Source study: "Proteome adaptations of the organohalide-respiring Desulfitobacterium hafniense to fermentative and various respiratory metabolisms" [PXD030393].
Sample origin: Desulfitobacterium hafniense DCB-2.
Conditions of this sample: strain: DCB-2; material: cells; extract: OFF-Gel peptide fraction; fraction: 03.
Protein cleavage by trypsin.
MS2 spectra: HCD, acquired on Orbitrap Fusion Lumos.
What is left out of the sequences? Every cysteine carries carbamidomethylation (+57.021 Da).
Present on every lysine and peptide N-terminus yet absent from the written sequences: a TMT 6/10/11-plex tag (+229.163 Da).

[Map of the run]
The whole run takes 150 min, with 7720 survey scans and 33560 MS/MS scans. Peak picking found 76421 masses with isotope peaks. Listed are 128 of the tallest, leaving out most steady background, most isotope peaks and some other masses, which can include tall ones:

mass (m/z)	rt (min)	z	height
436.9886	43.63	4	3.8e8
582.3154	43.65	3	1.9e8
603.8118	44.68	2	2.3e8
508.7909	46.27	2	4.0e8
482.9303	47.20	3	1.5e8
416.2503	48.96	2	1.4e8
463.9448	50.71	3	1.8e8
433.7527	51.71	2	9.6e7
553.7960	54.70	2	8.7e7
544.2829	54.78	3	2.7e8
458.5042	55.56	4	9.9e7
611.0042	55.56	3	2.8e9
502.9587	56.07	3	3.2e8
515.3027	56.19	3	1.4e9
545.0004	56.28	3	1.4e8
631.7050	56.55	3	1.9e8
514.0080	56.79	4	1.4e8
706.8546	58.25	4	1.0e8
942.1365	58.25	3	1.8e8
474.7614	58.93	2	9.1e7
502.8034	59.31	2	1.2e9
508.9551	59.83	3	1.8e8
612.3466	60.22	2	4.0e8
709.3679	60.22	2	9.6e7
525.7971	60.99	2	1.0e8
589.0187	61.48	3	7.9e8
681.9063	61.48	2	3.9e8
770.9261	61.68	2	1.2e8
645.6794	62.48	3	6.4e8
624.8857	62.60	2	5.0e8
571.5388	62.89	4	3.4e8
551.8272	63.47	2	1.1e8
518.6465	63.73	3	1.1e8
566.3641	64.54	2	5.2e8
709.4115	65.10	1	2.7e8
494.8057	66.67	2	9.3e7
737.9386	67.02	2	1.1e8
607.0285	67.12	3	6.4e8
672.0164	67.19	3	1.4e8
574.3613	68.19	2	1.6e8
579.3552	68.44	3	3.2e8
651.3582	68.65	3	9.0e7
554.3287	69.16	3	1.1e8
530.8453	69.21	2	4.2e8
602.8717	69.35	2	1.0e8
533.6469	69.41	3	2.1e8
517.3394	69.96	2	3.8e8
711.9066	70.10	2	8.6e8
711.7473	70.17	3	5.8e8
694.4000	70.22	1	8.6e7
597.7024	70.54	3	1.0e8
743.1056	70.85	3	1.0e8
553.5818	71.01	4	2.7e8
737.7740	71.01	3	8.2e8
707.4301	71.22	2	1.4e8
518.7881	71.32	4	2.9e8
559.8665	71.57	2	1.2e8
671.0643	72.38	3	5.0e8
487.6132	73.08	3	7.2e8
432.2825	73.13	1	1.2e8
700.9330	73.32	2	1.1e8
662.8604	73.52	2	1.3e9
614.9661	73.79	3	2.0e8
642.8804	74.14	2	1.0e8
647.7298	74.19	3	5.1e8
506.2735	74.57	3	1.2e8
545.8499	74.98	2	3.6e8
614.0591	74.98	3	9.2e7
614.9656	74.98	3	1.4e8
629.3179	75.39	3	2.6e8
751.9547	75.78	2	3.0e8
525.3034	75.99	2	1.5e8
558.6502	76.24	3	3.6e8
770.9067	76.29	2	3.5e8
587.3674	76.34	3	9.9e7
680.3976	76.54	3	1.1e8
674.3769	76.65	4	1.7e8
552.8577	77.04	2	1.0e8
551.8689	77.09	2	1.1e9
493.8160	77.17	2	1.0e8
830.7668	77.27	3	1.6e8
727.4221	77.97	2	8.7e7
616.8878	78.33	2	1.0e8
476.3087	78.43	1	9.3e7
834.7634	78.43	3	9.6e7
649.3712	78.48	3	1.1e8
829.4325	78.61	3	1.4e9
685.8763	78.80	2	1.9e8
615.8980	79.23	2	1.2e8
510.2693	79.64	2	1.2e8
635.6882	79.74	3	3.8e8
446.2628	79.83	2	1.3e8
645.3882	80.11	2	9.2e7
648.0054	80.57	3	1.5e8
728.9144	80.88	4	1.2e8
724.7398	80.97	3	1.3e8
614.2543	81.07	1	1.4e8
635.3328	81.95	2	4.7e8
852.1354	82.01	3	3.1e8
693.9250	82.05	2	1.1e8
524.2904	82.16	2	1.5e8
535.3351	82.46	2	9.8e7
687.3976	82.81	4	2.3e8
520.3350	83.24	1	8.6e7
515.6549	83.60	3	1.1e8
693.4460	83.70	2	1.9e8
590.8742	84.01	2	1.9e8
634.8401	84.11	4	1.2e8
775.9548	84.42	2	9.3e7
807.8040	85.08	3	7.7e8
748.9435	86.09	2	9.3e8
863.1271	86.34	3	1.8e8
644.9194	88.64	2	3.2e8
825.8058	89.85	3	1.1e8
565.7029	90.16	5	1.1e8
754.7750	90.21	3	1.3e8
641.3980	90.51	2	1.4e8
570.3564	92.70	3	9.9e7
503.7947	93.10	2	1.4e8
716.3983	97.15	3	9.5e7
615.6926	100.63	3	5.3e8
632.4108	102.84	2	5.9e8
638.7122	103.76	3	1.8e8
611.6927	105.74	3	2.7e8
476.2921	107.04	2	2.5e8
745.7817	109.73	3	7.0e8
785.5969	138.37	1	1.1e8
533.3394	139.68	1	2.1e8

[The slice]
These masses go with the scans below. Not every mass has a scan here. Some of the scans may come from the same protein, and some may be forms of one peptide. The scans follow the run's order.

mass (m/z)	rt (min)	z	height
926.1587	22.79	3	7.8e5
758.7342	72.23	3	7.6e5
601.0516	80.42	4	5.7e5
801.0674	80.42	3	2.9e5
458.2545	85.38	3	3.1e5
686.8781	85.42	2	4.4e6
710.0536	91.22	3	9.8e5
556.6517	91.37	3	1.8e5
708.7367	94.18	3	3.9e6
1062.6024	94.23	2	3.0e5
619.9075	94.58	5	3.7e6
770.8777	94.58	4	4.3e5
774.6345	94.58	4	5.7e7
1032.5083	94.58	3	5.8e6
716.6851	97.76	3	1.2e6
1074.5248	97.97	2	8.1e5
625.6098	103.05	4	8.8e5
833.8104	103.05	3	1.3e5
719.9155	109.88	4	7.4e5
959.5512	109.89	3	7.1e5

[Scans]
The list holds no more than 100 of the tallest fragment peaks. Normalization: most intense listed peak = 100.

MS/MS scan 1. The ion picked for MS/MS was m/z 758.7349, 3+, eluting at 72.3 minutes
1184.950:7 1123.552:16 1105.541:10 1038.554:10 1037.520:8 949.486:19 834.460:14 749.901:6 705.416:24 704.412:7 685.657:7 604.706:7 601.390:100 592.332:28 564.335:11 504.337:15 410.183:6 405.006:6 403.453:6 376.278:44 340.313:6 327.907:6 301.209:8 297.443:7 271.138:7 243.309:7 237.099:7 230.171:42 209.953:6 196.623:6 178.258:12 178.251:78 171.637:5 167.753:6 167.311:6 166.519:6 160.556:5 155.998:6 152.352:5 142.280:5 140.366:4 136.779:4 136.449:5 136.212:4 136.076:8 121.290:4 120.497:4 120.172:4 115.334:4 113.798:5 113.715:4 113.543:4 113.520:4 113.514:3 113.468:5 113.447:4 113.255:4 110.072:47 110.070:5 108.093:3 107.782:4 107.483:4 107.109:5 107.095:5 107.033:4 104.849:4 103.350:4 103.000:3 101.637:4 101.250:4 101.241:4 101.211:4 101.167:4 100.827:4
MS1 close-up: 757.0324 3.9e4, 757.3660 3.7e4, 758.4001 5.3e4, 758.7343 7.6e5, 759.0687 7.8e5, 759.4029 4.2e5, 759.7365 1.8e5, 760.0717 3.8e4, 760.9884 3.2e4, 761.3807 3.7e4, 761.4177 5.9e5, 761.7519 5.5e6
Fragment ions:
110.072 immonium H
136.076 immonium Y
230.171 cleaved tag
301.209 b1
376.278 y1
504.337 y2
564.335 a4
592.332 b4
601.390 y3
705.416 b5
834.460 b6
949.486 b7
1038.554 y7
1105.541 b9-H2O
1123.552 b9
Peptide: AAGYLEDSSLNEGHPQK (confidence 0.99)

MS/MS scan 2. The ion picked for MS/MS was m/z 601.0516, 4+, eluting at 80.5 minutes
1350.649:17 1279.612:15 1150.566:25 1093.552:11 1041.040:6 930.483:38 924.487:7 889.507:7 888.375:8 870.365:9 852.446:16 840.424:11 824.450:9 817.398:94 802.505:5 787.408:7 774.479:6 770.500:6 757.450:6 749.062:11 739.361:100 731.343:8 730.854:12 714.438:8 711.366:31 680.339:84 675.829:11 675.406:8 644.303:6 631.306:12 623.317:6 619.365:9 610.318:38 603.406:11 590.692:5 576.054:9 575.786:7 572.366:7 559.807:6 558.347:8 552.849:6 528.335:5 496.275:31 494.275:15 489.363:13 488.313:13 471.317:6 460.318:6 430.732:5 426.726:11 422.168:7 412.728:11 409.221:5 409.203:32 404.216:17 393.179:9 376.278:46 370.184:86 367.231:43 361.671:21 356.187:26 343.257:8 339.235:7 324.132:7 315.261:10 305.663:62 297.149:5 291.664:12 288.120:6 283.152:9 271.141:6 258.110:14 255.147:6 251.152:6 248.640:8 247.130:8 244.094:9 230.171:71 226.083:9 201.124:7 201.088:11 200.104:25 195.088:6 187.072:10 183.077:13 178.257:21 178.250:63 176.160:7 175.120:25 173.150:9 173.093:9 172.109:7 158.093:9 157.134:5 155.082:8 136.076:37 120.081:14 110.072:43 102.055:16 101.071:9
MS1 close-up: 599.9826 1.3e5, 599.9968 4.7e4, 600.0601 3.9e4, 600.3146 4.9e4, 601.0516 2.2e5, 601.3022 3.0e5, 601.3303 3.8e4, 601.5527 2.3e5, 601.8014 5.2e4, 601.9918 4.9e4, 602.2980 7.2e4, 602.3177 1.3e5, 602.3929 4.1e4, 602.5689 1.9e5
Fragment ions:
101.071 immonium Q
102.055 immonium E
110.072 immonium H
120.081 immonium F
136.076 immonium Y
158.093 y1-NH3
172.109 int AQ-CO
173.093 int AE-CO
175.120 y1
183.077 int AE-H2O
187.072 int EG
195.088 int HG
200.104 int AQ
201.088 int AE
226.083 int EN-H2O
230.171 cleaved tag
244.094 int EN
248.640 b2++
251.152 int LH
258.110 int AEG
271.141 int AQA
288.120 int GET
297.149 b3-NH3++
305.663 b3++
324.132 int HGE
339.235 a1
361.671 b4-NH3++
367.231 b1
370.184 b4++
409.203 y7++
426.726 b5++
494.275 y4
496.275 b2
575.786 y10++
610.318 b3
623.317 y5
631.306 y11-H2O++
675.829 y12++
680.339 y6
711.366 a4
730.854 y13-H2O++
731.343 y13-NH3++
739.361 b4
817.398 y7
824.450 a5
852.446 b5
930.483 y8
1093.552 y9
1150.566 y10
1279.612 y11
1350.649 y12
Peptide: HENEIAQAEGYLHGETFAR (confidence 0.99)

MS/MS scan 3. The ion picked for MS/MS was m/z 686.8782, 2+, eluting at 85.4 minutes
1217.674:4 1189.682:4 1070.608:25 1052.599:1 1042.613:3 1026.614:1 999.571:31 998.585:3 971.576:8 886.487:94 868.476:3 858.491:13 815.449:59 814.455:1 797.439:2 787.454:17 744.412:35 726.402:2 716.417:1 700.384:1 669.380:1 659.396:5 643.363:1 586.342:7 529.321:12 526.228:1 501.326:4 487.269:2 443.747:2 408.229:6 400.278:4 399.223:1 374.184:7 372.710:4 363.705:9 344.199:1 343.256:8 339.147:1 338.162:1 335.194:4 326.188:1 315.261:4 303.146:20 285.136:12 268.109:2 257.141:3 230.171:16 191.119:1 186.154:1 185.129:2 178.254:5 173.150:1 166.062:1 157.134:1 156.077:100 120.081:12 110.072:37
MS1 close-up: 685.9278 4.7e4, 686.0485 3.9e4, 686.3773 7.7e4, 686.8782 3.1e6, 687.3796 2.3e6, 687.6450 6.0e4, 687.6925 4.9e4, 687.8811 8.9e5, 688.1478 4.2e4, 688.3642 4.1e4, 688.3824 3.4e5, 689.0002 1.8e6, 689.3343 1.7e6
Fragment ions:
110.072 immonium H
120.081 immonium F
156.077 y1
157.134 int AI-CO
185.129 int AI
230.171 cleaved tag
285.136 y2-H2O
303.146 y2
315.261 a1
343.256 b1
374.184 y3
400.278 b2
487.269 y4
501.326 a3
529.321 b3
586.342 b4
669.380 b5-H2O
716.417 a6
726.402 b6-H2O
744.412 b6
787.454 a7
797.439 b7-H2O
815.449 b7
858.491 a8
868.476 b8-H2O
886.487 b8
971.576 a9
999.571 b9
1042.613 a10
1052.599 b10-H2O
1070.608 b10
1189.682 a11
1217.674 b11
Peptide: LGEGTGAAIAFH (confidence 0.99)

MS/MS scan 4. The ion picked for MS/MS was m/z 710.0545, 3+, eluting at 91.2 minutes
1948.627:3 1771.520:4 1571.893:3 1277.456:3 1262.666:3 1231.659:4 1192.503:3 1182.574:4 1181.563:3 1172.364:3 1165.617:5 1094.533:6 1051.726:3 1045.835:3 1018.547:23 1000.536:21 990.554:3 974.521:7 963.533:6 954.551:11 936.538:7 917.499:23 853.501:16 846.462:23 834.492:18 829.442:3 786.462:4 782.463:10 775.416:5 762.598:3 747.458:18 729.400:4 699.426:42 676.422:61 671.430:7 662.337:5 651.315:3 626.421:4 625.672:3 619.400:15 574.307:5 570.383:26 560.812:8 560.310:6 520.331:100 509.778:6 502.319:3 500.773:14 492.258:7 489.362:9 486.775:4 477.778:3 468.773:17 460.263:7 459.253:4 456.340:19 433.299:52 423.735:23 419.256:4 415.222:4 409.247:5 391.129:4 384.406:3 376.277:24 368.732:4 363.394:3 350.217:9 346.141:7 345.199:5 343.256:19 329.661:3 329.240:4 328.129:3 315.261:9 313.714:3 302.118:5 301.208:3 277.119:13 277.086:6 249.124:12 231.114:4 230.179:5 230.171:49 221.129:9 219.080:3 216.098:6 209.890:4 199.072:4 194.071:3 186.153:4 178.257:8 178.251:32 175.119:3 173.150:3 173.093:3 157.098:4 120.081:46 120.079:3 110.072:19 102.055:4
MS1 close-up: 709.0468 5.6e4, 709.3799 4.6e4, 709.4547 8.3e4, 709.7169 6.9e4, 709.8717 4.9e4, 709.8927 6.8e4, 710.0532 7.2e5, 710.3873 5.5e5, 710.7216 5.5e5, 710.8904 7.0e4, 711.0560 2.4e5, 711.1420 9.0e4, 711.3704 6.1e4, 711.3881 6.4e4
Fragment ions:
102.055 immonium E
120.081 immonium F
157.098 int GV
173.093 int AT
216.098 int SAG
219.080 int M(ox)A
221.129 int TF-CO
230.171 cleaved tag
231.114 int TF-H2O
249.124 int TF
277.086 int EM(ox)
277.119 int FE
315.261 a1
343.256 b1
376.277 y1
391.129 int NEM(ox)
433.299 y2
456.340 b2
502.319 y3-H2O
520.331 y3
570.383 b3
619.400 y4
671.430 a4
676.422 y5
699.426 b4
747.458 y6
782.463 b5-CH4SO
829.442 b5-NH3
834.492 y7
846.462 b5
853.501 b6-CH4SO
917.499 b6
954.551 b7-CH4SO
963.533 y8
990.554 a7
1000.536 b7-H2O
1018.547 b7
1165.617 b8
Peptide: ILNEM(ox)ATFESAGVSGK (confidence 0.99)

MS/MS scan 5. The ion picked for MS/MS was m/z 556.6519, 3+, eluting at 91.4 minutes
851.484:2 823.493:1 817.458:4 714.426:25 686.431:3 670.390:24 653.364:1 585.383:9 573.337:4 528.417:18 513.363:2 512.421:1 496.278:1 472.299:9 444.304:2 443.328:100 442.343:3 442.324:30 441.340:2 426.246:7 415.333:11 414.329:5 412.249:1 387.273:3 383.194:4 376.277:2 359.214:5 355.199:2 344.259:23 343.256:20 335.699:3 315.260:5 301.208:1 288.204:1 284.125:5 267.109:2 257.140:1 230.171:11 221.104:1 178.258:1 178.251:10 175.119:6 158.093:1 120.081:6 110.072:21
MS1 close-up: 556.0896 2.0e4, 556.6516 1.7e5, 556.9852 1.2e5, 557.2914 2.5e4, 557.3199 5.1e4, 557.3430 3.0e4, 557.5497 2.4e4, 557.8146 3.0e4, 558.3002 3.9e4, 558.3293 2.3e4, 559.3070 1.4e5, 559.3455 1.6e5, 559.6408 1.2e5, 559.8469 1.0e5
Fragment ions:
110.072 immonium H
120.081 immonium F
158.093 y1-NH3
175.119 y1
230.171 cleaved tag
284.125 int PGE
288.204 y2
335.699 y6++
359.214 b1
383.194 int PGEV
387.273 y3
426.246 b5++
444.304 a2
472.299 b2
496.278 int PGEVI
573.337 y5
585.383 b3
653.364 y6-NH3
670.390 y6
686.431 a4
714.426 b4
817.458 y7
823.493 a5
851.484 b5
Peptide: EILEHFPGEVIR (confidence 0.99)

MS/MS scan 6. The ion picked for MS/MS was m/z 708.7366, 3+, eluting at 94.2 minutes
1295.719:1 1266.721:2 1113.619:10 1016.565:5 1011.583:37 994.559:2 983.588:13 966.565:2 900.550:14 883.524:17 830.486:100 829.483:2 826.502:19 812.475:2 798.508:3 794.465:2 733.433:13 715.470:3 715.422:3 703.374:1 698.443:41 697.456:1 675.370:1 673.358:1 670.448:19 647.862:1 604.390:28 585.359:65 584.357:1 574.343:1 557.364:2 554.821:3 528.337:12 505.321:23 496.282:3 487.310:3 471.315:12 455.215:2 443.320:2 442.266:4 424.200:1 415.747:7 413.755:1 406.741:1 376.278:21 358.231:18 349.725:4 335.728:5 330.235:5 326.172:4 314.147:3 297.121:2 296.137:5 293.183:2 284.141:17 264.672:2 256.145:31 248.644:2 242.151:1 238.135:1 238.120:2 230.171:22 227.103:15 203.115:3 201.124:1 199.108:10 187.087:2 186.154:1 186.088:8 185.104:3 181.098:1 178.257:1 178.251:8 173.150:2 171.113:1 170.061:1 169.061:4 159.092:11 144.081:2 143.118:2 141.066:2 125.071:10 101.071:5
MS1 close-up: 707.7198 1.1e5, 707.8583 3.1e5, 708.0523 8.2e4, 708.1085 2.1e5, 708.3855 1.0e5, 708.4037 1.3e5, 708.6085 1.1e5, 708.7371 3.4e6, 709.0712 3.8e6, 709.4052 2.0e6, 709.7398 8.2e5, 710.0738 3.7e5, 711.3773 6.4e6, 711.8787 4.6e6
Fragment ions:
101.071 immonium Q
143.118 int LG-CO
159.092 immonium W
171.113 int LG
186.088 int QG
199.108 int PE-CO
227.103 int PE
230.171 cleaved tag
242.151 int IQ
256.145 int PW-CO
284.141 int PW
314.147 int QGQ
326.172 int PEV
330.235 a1
358.231 b1
376.278 y1
406.741 y5-H2O++
415.747 y5++
443.320 a2
455.215 int PEVQ(deam)
471.315 b2
487.310 y2-H2O
505.321 y2
528.337 b3
557.364 a4
585.359 b4
604.390 y3
670.448 a5
698.443 b5
715.422 y4-H2O
733.433 y4
798.508 a6
812.475 y5-H2O
826.502 b6
830.486 y5
883.524 b7
983.588 a8
994.559 b8-NH3
1011.583 b8
1016.565 y6
1113.619 y7
Peptide: QLGGIQGQPWPEVQ(deam)K (confidence 0.99)

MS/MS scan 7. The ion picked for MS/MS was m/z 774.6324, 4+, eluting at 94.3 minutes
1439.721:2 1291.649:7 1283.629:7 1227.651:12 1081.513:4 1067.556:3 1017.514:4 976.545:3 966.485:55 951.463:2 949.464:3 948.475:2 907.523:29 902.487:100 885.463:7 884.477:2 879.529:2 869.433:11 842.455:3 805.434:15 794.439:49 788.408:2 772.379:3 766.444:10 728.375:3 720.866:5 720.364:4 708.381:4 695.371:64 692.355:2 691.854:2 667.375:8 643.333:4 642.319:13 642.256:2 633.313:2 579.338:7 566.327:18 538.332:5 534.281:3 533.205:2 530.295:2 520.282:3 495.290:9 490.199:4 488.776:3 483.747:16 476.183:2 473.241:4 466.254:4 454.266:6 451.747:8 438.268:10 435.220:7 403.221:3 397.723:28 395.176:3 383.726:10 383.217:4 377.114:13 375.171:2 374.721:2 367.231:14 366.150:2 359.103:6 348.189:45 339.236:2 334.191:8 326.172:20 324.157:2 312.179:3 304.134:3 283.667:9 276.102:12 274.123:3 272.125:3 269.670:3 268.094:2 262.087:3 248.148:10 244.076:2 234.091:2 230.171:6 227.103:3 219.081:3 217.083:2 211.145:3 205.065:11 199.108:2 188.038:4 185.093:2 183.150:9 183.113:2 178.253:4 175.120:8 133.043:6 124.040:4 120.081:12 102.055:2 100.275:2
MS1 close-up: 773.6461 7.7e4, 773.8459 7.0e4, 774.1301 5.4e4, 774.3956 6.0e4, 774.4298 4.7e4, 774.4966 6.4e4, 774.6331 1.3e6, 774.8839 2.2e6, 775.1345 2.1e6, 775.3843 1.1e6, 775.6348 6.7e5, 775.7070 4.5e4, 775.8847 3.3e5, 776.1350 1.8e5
Fragment ions:
102.055 immonium E
120.081 immonium F
133.043 immonium C(cam)
175.120 y1
183.150 int PL-CO
199.108 int PE-CO
205.065 int GM(ox)
211.145 int PL
217.083 int TD
219.081 int M(ox)A
227.103 int PE
230.171 cleaved tag
234.091 int CT-CO
244.076 int CT-H2O
248.148 b3++
262.087 int CT
272.125 int DVG
274.123 int IC
276.102 int GM(ox)A
283.667 b4++
304.134 int VGM(ox)
312.179 y2
324.157 int PPE
326.172 int PLD
339.236 a1
348.189 b5++
359.103 int CTD-H2O
366.150 int M(ox)AF
367.231 b1
375.171 int ICT
377.114 int CTD
383.217 y3
397.723 b6++
403.221 y7-CH4SO++
435.220 y7++
438.268 b2
451.747 y8-CH4SO++
454.266 b7++
466.254 y4-CH4SO
473.241 int FPLD
476.183 int CTDV
483.747 y8++
490.199 int ICTD
495.290 b3
520.282 int PLDPP
534.281 b8++
538.332 a4
566.327 b4
579.338 y5-CH4SO
633.313 b10-H2O++
642.319 b10++
643.333 y5
667.375 a5
691.854 b11++
692.355 b11++ isotope
695.371 b5
708.381 y6-CH4SO
720.364 b12++
720.866 b12++ isotope
766.444 a6
772.379 y6
794.439 b6
805.434 y7-CH4SO
869.433 y7
879.529 a7
902.487 y8-CH4SO
907.523 b7
948.475 y8-H2O
949.464 y8-NH3
951.463 b16++
966.485 y8
1017.514 y9-CH4SO
1067.556 b8
1081.513 y9
1227.651 y11-CH4SO
1283.629 b10
1291.649 y11
1439.721 b12
Peptide: HAGAEVICTDVGM(ox)AFPLDPPELM(ox)AHR (confidence 0.99)

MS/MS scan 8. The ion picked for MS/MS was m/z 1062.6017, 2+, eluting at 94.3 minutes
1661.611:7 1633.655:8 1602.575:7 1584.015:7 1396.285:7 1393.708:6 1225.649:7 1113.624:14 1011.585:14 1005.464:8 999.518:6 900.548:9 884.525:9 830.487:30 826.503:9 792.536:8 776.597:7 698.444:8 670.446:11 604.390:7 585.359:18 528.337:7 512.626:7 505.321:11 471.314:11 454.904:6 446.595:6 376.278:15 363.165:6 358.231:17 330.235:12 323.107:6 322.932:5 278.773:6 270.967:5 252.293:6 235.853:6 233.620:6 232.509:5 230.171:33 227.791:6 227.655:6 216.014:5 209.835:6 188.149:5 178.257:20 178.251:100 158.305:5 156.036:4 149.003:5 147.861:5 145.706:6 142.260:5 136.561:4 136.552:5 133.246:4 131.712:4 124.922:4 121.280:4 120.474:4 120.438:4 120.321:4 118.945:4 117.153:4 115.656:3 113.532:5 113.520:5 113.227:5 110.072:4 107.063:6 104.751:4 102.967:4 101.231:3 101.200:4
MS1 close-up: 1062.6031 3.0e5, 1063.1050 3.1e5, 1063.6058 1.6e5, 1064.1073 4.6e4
The same neutral mass as scan 6, at another charge and at about the same time. The peaks in common include scan 6's b5, b6, b8, y1, y2, y3, y5 and y7.
Fragment ions:
230.171 cleaved tag
330.235 a1
358.231 b1
376.278 y1
471.314 b2
505.321 y2
528.337 b3
585.359 b4
604.390 y3
670.446 a5
698.444 b5
826.503 b6
830.487 y5
1011.585 b8
1113.624 y7
Peptide: QLGGIQGQPWPEVQ(deam)K (confidence 0.99)

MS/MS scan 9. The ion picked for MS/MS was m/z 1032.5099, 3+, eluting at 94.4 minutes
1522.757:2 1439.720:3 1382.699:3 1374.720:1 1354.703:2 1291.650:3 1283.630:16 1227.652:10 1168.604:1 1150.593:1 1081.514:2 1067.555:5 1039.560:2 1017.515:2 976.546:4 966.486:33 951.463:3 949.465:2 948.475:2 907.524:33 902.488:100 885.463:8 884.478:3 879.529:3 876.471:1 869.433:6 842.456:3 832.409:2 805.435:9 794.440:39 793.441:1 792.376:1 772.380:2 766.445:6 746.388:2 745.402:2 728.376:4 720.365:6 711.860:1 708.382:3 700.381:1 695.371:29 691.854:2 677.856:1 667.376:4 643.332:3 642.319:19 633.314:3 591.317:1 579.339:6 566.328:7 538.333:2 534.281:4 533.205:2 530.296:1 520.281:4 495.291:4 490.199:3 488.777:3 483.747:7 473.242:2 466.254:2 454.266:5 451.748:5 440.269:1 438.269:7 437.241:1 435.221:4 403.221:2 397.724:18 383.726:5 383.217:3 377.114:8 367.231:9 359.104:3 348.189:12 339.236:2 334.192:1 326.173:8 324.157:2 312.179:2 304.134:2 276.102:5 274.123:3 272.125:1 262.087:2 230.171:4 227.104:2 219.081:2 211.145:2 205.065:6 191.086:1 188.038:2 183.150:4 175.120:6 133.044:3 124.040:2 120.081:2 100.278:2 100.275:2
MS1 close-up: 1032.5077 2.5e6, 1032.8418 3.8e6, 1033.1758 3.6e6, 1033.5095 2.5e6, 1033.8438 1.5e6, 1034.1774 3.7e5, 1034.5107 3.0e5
The same neutral mass as scan 7, at another charge and at about the same time. The peaks in common include that scan's y5, y6, y7, y7++, y8, y8++, y9 and y11.
Fragment ions:
120.081 immonium F
133.044 immonium C(cam)
175.120 y1
183.150 int PL-CO
191.086 int M(ox)A-CO
205.065 int GM(ox)
211.145 int PL
219.081 int M(ox)A
227.104 int PE
230.171 cleaved tag
262.087 int CT
272.125 int DVG
274.123 int IC
276.102 int GM(ox)A
304.134 int VGM(ox)
312.179 y2
324.157 int PPE
326.173 int PLD
339.236 a1
348.189 b5++
359.104 int CTD-H2O
367.231 b1
377.114 int CTD
383.217 y3
397.724 b6++
403.221 y7-CH4SO++
435.221 y7++
437.241 int PPEL
438.269 b2
451.748 y8-CH4SO++
454.266 b7++
466.254 y4-CH4SO
473.242 int FPLD
483.747 y8++
490.199 int ICTD
495.291 b3
520.281 int PLDPP
534.281 b8++
538.333 a4
566.328 b4
579.339 y5-CH4SO
633.314 b10-H2O++
642.319 b10++
643.332 y5
667.376 a5
691.854 b11++
695.371 b5
708.382 y6-CH4SO
720.365 b12++
766.445 a6
772.380 y6
794.440 b6
805.435 y7-CH4SO
869.433 y7
879.529 a7
902.488 y8-CH4SO
907.524 b7
948.475 y8-H2O
949.465 y8-NH3
951.463 b16++
966.486 y8
1017.515 y9-CH4SO
1039.560 a8
1067.555 b8
1081.514 y9
1150.593 b9-H2O
1168.604 b9
1227.652 y11-CH4SO
1283.630 b10
1291.650 y11
1354.703 a11
1374.720 y12-CH4SO
1382.699 b11
1439.720 b12
1522.757 b13-CH4SO
Peptide: HAGAEVICTDVGM(ox)AFPLDPPELM(ox)AHR (confidence 0.99)

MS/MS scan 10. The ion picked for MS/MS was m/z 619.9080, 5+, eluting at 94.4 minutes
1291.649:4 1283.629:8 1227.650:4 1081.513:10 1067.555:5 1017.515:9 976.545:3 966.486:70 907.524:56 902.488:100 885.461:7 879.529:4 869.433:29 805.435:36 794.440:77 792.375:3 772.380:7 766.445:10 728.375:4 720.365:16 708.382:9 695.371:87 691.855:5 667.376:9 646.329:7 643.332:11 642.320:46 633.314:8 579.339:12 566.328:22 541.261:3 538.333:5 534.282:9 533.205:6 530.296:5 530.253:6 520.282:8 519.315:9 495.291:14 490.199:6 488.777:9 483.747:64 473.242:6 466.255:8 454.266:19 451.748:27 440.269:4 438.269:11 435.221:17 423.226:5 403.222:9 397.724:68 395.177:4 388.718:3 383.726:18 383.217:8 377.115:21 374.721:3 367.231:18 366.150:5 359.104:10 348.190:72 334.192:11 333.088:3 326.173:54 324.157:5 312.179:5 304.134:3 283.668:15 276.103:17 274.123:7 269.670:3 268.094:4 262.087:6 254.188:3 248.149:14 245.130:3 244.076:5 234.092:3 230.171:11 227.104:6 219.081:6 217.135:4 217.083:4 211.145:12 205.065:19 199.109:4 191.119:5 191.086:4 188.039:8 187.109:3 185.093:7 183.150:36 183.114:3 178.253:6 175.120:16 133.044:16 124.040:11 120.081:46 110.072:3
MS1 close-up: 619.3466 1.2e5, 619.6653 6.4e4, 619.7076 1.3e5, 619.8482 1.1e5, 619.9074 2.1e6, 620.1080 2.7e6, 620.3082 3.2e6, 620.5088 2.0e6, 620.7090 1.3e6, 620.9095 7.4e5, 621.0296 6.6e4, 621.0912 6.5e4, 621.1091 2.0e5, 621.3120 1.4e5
Same neutral mass as scan 7, at another charge and at about the same time. Recurring here: scan 7's y5, y6, y7, y7++, y8, y8++, y9 and y11.
Fragment ions:
110.072 immonium H
120.081 immonium F
133.044 immonium C(cam)
175.120 y1
183.150 int PL-CO
191.086 int M(ox)A-CO
199.109 int PE-CO
205.065 int GM(ox)
211.145 int PL
217.083 int TD
217.135 int FP-CO
219.081 int M(ox)A
227.104 int PE
230.171 cleaved tag
234.092 int CT-CO
244.076 int CT-H2O
245.130 int FP
248.149 b3++
262.087 int CT
274.123 int IC
276.103 int GM(ox)A
283.668 b4++
304.134 int VGM(ox)
312.179 y2
324.157 int PPE
326.173 int PLD
348.190 b5++
359.104 int CTD-H2O
366.150 int M(ox)AF
367.231 b1
377.115 int CTD
383.217 y3
388.718 b6-H2O++
397.724 b6++
403.222 y7-CH4SO++
423.226 int PLDP
435.221 y7++
438.269 b2
451.748 y8-CH4SO++
454.266 b7++
466.255 y4-CH4SO
473.242 int FPLD
483.747 y8++
490.199 int ICTD
495.291 b3
520.282 int PLDPP
530.253 y4
534.282 b8++
538.333 a4
541.261 y9++
566.328 b4
579.339 y5-CH4SO
633.314 b10-H2O++
642.320 b10++
643.332 y5
646.329 y11++
667.376 a5
691.855 b11++
695.371 b5
708.382 y6-CH4SO
720.365 b12++
766.445 a6
772.380 y6
794.440 b6
805.435 y7-CH4SO
869.433 y7
879.529 a7
902.488 y8-CH4SO
907.524 b7
966.486 y8
1017.515 y9-CH4SO
1067.555 b8
1081.513 y9
1227.650 y11-CH4SO
1283.629 b10
1291.649 y11
Peptide: HAGAEVICTDVGM(ox)AFPLDPPELM(ox)AHR (confidence 0.99)

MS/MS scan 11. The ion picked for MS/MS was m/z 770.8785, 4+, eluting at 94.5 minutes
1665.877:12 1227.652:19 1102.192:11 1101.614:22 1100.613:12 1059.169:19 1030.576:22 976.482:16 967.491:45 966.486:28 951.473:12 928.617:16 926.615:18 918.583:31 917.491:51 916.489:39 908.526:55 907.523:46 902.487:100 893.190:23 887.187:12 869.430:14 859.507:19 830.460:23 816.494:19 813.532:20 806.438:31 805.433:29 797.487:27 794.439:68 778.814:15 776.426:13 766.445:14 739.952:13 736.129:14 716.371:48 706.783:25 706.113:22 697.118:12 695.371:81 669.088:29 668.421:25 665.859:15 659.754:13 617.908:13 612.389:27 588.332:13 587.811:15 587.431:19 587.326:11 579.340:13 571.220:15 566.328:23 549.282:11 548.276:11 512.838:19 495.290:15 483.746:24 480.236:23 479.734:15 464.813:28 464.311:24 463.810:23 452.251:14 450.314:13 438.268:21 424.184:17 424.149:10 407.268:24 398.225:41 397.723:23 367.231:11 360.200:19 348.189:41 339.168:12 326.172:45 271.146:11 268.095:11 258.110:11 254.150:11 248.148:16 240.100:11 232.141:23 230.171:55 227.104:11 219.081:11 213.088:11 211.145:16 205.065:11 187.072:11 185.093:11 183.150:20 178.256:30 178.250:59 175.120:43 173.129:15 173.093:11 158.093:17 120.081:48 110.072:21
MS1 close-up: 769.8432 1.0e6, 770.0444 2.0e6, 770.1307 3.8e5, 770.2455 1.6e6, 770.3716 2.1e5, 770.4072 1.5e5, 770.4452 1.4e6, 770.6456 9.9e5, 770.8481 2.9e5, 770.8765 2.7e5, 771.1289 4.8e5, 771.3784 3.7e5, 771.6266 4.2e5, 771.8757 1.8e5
Fragment ions:
110.072 immonium H
120.081 immonium F
158.093 y1-NH3
175.120 y1
230.171 cleaved tag
240.100 int GAE-H2O
248.148 b3++
258.110 int GAE
326.172 int PLD
348.189 b5++
367.231 b1
397.723 b6++
398.225 b6++ isotope
438.268 b2
483.746 y8++
495.290 b3
566.328 b4
579.340 y5-CH4SO
695.371 b5
766.445 a6
776.426 b6-H2O
794.439 b6
805.433 y7-CH4SO
806.438 y7-CH4SO isotope
869.430 y7
902.487 y8-CH4SO
907.523 b7
908.526 b7 isotope
966.486 y8
967.491 y8 isotope
1227.652 y11-CH4SO
Peptide: HAGAEVICTDVGMAFPLDPPELM(ox)AHR isolated at M+1 (confidence 0.80); alternatively HAGAEVICTDVGMAFPLDPPELMAH(ox)R isolated at M+1 (confidence 0.05)
Too few site-determining ions to place the modification firmly.

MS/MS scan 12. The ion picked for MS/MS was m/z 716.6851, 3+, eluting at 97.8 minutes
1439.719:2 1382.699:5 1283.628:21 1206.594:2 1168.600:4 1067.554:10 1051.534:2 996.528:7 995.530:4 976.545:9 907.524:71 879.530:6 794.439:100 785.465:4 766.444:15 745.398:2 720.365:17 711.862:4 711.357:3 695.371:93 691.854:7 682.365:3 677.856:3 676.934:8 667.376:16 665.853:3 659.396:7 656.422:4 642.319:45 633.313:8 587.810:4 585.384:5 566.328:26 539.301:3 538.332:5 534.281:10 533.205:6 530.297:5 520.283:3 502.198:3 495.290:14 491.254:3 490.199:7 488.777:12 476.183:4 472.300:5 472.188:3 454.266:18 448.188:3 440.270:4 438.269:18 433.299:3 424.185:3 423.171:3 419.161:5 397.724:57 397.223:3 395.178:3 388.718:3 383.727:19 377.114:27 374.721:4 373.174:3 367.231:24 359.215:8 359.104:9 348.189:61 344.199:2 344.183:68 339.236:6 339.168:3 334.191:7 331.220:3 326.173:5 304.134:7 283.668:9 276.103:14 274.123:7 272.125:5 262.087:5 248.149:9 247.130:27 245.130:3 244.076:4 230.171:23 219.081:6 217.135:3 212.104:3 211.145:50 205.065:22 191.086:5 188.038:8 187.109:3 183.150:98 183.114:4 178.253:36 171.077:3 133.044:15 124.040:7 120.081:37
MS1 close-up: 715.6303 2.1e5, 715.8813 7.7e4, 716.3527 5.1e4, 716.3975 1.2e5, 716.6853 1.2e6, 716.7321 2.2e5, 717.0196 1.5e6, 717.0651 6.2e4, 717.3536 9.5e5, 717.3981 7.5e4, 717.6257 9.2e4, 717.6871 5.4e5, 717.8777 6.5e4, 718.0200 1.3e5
Against scan 7, this peptide measures about 947.47 Da lighter. The peaks in common include that scan's b7++, b8, b8++, b10, b10++, b11++, b12 and b12++. Moved by the same mass: that scan's y11 to 344.183 (y3 here).
Fragment ions:
120.081 immonium F
133.044 immonium C(cam)
183.150 int PL-CO
191.086 int M(ox)A-CO
205.065 int GM(ox)
211.145 int PL
217.135 int FP-CO
219.081 int M(ox)A
230.171 cleaved tag
244.076 int CT-H2O
245.130 int FP
247.130 y2
248.149 b3++
262.087 int CT
272.125 int DVG
274.123 int IC
276.103 int GM(ox)A
283.668 b4++
304.134 int VGM(ox)
326.173 y3-H2O
339.236 a1
344.183 y3
348.189 b5++
359.104 int CTD-H2O
367.231 b1
373.174 int TDVG
377.114 int CTD
388.718 b6-H2O++
397.724 b6++
419.161 int DVGM(ox)
423.171 int GM(ox)AF
438.269 b2
454.266 b7++
476.183 int CTDV
490.199 int ICTD
491.254 y4
495.290 b3
534.281 b8++
538.332 a4
566.328 b4
633.313 b10-H2O++
642.319 b10++
667.376 a5
691.854 b11++
695.371 b5
711.357 b12-H2O++
711.862 b12-H2O++ isotope
720.365 b12++
766.444 a6
794.439 b6
879.530 a7
907.524 b7
1067.554 b8
1168.600 b9
1283.628 b10
1382.699 b11
1439.719 b12
Peptide: HAGAEVICTDVGM(ox)AFPLD (confidence 0.99)

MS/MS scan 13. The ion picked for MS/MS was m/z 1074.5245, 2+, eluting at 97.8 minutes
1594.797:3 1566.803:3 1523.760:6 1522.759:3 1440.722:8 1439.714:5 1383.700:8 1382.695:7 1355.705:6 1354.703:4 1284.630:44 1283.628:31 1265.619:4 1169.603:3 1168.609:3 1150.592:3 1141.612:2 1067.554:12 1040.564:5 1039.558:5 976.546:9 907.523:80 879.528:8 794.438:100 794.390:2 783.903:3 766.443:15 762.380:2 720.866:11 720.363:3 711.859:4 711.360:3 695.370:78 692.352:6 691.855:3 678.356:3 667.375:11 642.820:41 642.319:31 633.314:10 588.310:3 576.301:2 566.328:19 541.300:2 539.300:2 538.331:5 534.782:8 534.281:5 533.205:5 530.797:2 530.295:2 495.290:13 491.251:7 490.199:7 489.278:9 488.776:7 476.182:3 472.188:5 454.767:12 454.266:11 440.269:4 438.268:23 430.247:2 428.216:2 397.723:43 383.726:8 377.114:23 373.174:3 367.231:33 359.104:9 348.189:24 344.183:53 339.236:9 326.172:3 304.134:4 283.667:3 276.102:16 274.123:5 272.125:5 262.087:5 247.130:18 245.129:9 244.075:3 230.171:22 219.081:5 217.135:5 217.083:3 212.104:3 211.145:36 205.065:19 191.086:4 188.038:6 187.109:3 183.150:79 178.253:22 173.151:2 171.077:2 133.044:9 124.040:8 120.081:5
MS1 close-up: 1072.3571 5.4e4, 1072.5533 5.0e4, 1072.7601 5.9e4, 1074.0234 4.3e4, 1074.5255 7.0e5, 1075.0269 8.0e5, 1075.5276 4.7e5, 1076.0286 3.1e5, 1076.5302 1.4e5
Same neutral mass as scan 12, in a different charge state and at about the same time. The peaks in common include that scan's b10++, b11, b11++, b12, b12++, y2, y3 and y4.
Fragment ions:
120.081 immonium F
133.044 immonium C(cam)
183.150 int PL-CO
191.086 int M(ox)A-CO
205.065 int GM(ox)
211.145 int PL
217.083 int TD
217.135 int FP-CO
219.081 int M(ox)A
230.171 cleaved tag
244.075 int CT-H2O
245.129 int FP
247.130 y2
262.087 int CT
272.125 int DVG
274.123 int IC
276.102 int GM(ox)A
304.134 int VGM(ox)
326.172 y3-H2O
339.236 a1
344.183 y3
359.104 int CTD-H2O
367.231 b1
373.174 int TDVG
377.114 int CTD
438.268 b2
476.182 int CTDV
490.199 int ICTD
491.251 y4
495.290 b3
538.331 a4
566.328 b4
633.314 b10-H2O++
642.319 b10++
642.820 b10++ isotope
667.375 a5
691.855 b11++
695.370 b5
711.360 b12-H2O++
711.859 b12-H2O++ isotope
720.363 b12++
766.443 a6
794.438 b6
879.528 a7
907.523 b7
1039.558 a8
1040.564 a8 isotope
1067.554 b8
1150.592 b9-H2O
1168.609 b9
1169.603 b9 isotope
1265.619 b10-H2O
1283.628 b10
1284.630 b10 isotope
1354.703 a11
1382.695 b11
1383.700 b11 isotope
1439.714 b12
1440.722 b12 isotope
1522.759 b13-CH4SO
Peptide: HAGAEVICTDVGM(ox)AFPLD (confidence 0.99)

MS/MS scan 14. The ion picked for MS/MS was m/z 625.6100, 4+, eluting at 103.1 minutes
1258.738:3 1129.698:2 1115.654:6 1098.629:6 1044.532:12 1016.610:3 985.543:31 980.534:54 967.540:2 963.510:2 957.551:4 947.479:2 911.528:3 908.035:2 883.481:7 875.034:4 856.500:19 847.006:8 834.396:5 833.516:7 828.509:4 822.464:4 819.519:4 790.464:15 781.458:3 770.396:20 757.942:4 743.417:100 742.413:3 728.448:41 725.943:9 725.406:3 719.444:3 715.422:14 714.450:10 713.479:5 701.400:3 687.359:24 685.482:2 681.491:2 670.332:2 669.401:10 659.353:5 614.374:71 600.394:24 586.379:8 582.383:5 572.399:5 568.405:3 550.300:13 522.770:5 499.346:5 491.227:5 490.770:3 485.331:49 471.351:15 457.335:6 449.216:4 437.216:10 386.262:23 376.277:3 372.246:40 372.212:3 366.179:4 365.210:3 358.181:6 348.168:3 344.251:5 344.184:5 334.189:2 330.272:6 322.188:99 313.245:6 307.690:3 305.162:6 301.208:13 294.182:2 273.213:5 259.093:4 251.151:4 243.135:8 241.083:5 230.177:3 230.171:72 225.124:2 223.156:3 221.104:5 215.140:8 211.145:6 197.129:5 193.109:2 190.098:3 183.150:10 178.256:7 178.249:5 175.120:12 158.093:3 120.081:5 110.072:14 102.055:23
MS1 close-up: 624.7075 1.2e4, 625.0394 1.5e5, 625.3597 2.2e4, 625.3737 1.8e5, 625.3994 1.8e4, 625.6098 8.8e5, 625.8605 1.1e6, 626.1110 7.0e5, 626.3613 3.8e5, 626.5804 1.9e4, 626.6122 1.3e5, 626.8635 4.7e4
Fragment ions:
102.055 immonium E
110.072 immonium H
120.081 immonium F
158.093 y1-NH3
175.120 y1
183.150 int PI-CO
211.145 int PI
215.140 int LE-CO
223.156 int HL-CO
225.124 int LE-H2O
230.171 cleaved tag
241.083 int EQ(deam)-H2O
243.135 int LE
251.151 int HL
259.093 int EQ(deam)
273.213 a1
301.208 b1
305.162 y2-NH3
322.188 y2
344.184 y5++
344.251 a2
358.181 int PIM(ox)
366.179 int HLD
372.246 b2
437.216 y3
457.335 a3
471.351 int LK
485.331 b3
490.770 y8-CH4SO++
522.770 y8++
550.300 y4
568.405 int LKP
582.383 int ELK-H2O
586.379 a4
600.394 int ELK
614.374 b4
669.401 y9-CH4SO++
670.332 y5-NH3
681.491 int LKPI
687.359 y5
701.400 y9++
713.479 int LELK
715.422 a5
719.444 b9-H2O++
725.406 b5-H2O
725.943 y10-CH4SO++
728.448 b9++
743.417 b5
757.942 y10++
770.396 y6-CH4SO
790.464 y11-CH4SO++
822.464 y11++
828.509 a6
833.516 b11++
834.396 y6
856.500 b6
883.481 y7-CH4SO
947.479 y7
957.551 a7
967.540 b7-H2O
980.534 y8-CH4SO
985.543 b7
1044.532 y8
1098.629 b8
Peptide: AALEQ(deam)LELKPIM(ox)HLDFR (confidence 0.99)

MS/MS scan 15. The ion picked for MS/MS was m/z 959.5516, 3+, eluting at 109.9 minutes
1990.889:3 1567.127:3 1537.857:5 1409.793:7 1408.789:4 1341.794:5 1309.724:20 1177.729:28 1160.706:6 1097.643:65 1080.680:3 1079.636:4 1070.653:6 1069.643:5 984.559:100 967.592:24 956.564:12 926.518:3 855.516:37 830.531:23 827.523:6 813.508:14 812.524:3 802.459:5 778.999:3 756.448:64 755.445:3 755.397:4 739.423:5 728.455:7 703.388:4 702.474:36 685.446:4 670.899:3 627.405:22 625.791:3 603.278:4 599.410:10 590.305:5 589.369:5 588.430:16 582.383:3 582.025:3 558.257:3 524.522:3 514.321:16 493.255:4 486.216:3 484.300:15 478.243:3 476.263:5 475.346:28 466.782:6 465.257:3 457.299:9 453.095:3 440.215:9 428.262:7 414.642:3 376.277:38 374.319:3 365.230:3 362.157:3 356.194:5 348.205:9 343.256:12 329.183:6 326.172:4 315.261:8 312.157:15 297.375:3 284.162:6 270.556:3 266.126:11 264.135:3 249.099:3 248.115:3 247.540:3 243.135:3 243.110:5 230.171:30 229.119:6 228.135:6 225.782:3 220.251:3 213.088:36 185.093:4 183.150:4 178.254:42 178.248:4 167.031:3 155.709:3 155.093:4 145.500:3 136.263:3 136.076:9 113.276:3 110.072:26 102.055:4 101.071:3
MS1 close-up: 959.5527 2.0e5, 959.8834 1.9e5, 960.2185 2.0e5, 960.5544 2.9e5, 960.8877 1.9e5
Fragment ions:
101.071 immonium Q
102.055 immonium E
110.072 immonium H
136.076 immonium Y
185.093 int PD-CO
213.088 int PD
228.135 int VQ
229.119 int EV
230.171 cleaved tag
243.110 int QN
243.135 int LE
266.126 int HQ
312.157 int PDV
315.261 a1
326.172 int LPD
343.256 b1
348.205 int PIH
356.194 int QNL
376.277 y1
440.215 int PDVQ
457.299 b2
475.346 y2
476.263 int PIHQ
484.300 y6++
493.255 int IHQN
514.321 b3
588.430 y3
589.369 y8++
590.305 int PIHQN
599.410 a4
603.278 int PDVQY
627.405 b4
670.899 y9++
685.446 y4-NH3
702.474 y4
703.388 int PIHQNL
728.455 a5
739.423 b5-NH3
756.448 b5
813.508 y5-NH3
827.523 a6
830.531 y5
855.516 b6
956.564 a7
967.592 y6
984.559 b7
1069.643 a8
1070.653 a8 isotope
1079.636 b8-H2O
1080.680 y7
1097.643 b8
1160.706 y8-NH3
1177.729 y8
1309.724 b10
1408.789 b11
1409.793 b11 isotope
Peptide: LNGLEVELPDVQYPIHQNLVK (confidence 0.99)

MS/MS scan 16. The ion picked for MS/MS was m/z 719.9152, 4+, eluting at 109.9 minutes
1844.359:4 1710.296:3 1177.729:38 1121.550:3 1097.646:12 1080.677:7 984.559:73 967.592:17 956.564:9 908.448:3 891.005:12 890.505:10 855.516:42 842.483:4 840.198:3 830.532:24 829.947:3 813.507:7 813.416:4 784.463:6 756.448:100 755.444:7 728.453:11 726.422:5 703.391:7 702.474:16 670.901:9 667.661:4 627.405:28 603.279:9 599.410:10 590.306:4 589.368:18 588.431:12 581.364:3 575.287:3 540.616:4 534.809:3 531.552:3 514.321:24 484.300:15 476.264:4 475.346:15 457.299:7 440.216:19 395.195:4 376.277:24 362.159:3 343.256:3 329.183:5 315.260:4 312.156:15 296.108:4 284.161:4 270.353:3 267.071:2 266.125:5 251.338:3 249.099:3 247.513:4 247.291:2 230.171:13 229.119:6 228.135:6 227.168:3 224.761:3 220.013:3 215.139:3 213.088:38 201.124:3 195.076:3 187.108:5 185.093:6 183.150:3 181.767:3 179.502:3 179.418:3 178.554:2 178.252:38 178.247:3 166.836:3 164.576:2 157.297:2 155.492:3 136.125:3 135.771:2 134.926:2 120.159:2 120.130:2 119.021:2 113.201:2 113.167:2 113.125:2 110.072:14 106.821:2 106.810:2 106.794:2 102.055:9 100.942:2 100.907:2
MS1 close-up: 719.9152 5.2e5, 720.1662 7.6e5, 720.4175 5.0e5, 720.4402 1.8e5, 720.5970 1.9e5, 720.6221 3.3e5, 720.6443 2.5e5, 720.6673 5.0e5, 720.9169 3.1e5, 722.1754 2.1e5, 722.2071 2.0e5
The same neutral mass as scan 15, in a different charge state and at about the same time. Shared peaks include scan 15's y4, y5, y6, y6++, y7, y8, y8++ and y9++.
Fragment ions:
102.055 immonium E
110.072 immonium H
185.093 int PD-CO
201.124 int EV-CO
213.088 int PD
228.135 int VQ
229.119 int EV
230.171 cleaved tag
266.125 int HQ
312.156 int PDV
315.260 a1
343.256 b1
376.277 y1
440.216 int PDVQ
457.299 b2
475.346 y2
476.264 int PIHQ
484.300 y6++
514.321 b3
588.431 y3
589.368 y8++
590.306 int PIHQN
599.410 a4
603.279 int PDVQY
627.405 b4
670.901 y9++
702.474 y4
703.391 int PIHQNL
726.422 y10-NH3++
728.453 a5
756.448 b5
784.463 y11++
813.507 y5-NH3
830.532 y5
855.516 b6
890.505 y13++
891.005 y13++ isotope
956.564 a7
967.592 y6
984.559 b7
1080.677 y7
1097.646 b8
1177.729 y8
Peptide: LNGLEVELPDVQYPIHQNLVK (confidence 0.99)

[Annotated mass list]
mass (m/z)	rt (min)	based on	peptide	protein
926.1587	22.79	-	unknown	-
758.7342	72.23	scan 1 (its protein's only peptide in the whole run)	AAGYLEDSSLNEGHPQK	Transcriptional regulator, XRE family (B8G0Y6) (rests on one peptide)
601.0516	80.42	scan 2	HENEIAQAEGYLHGETFAR	cysS
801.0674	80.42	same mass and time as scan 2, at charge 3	HENEIAQAEGYLHGETFAR	cysS
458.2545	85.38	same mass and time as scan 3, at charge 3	LGEGTGAAIAFH	cobT
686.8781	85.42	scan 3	LGEGTGAAIAFH	cobT
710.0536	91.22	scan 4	ILNEM(ox)ATFESAGVSGK	cobT
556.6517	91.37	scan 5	EILEHFPGEVIR	cysS
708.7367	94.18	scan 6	QLGGIQGQPWPEVQ(deam)K	cobT
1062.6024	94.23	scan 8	QLGGIQGQPWPEVQ(deam)K	cobT
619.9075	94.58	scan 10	HAGAEVICTDVGM(ox)AFPLDPPELM(ox)AHR	cobT
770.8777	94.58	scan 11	HAGAEVICTDVGMAFPLDPPELM(ox)AHR isolated at M+1 (site uncertain)	cobT
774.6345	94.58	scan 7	HAGAEVICTDVGM(ox)AFPLDPPELM(ox)AHR	cobT
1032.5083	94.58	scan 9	HAGAEVICTDVGM(ox)AFPLDPPELM(ox)AHR	cobT
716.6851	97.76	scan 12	HAGAEVICTDVGM(ox)AFPLD	cobT
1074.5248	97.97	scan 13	HAGAEVICTDVGM(ox)AFPLD	cobT
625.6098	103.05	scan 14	AALEQ(deam)LELKPIM(ox)HLDFR	cobT
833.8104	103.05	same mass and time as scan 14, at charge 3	AALEQ(deam)LELKPIM(ox)HLDFR	cobT
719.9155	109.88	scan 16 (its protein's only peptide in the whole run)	LNGLEVELPDVQYPIHQNLVK	Methyl-accepting chemotaxis sensory transducer (B8FSK0) (rests on one peptide)
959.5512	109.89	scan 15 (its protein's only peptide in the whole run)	LNGLEVELPDVQYPIHQNLVK	Methyl-accepting chemotaxis sensory transducer (B8FSK0) (rests on one peptide)

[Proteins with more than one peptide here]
- Scans 2 and 5: 2 peptides of Cysteine--tRNA ligase (cysS, B8G1U2). These scans cover residues 235-253 and 280-291 of its 477 residues.
- Scans 3, 4, 6, 7, 8, 9, 10, 11, 12, 13 and 14: 6 peptides of Nicotinate-nucleotide--dimethylbenzimidazole phosphoribosyltransferase (cobT, B8G2F3). These scans cover residues 63-77, 122-147, 316-344 and 352-367 of its 368 residues.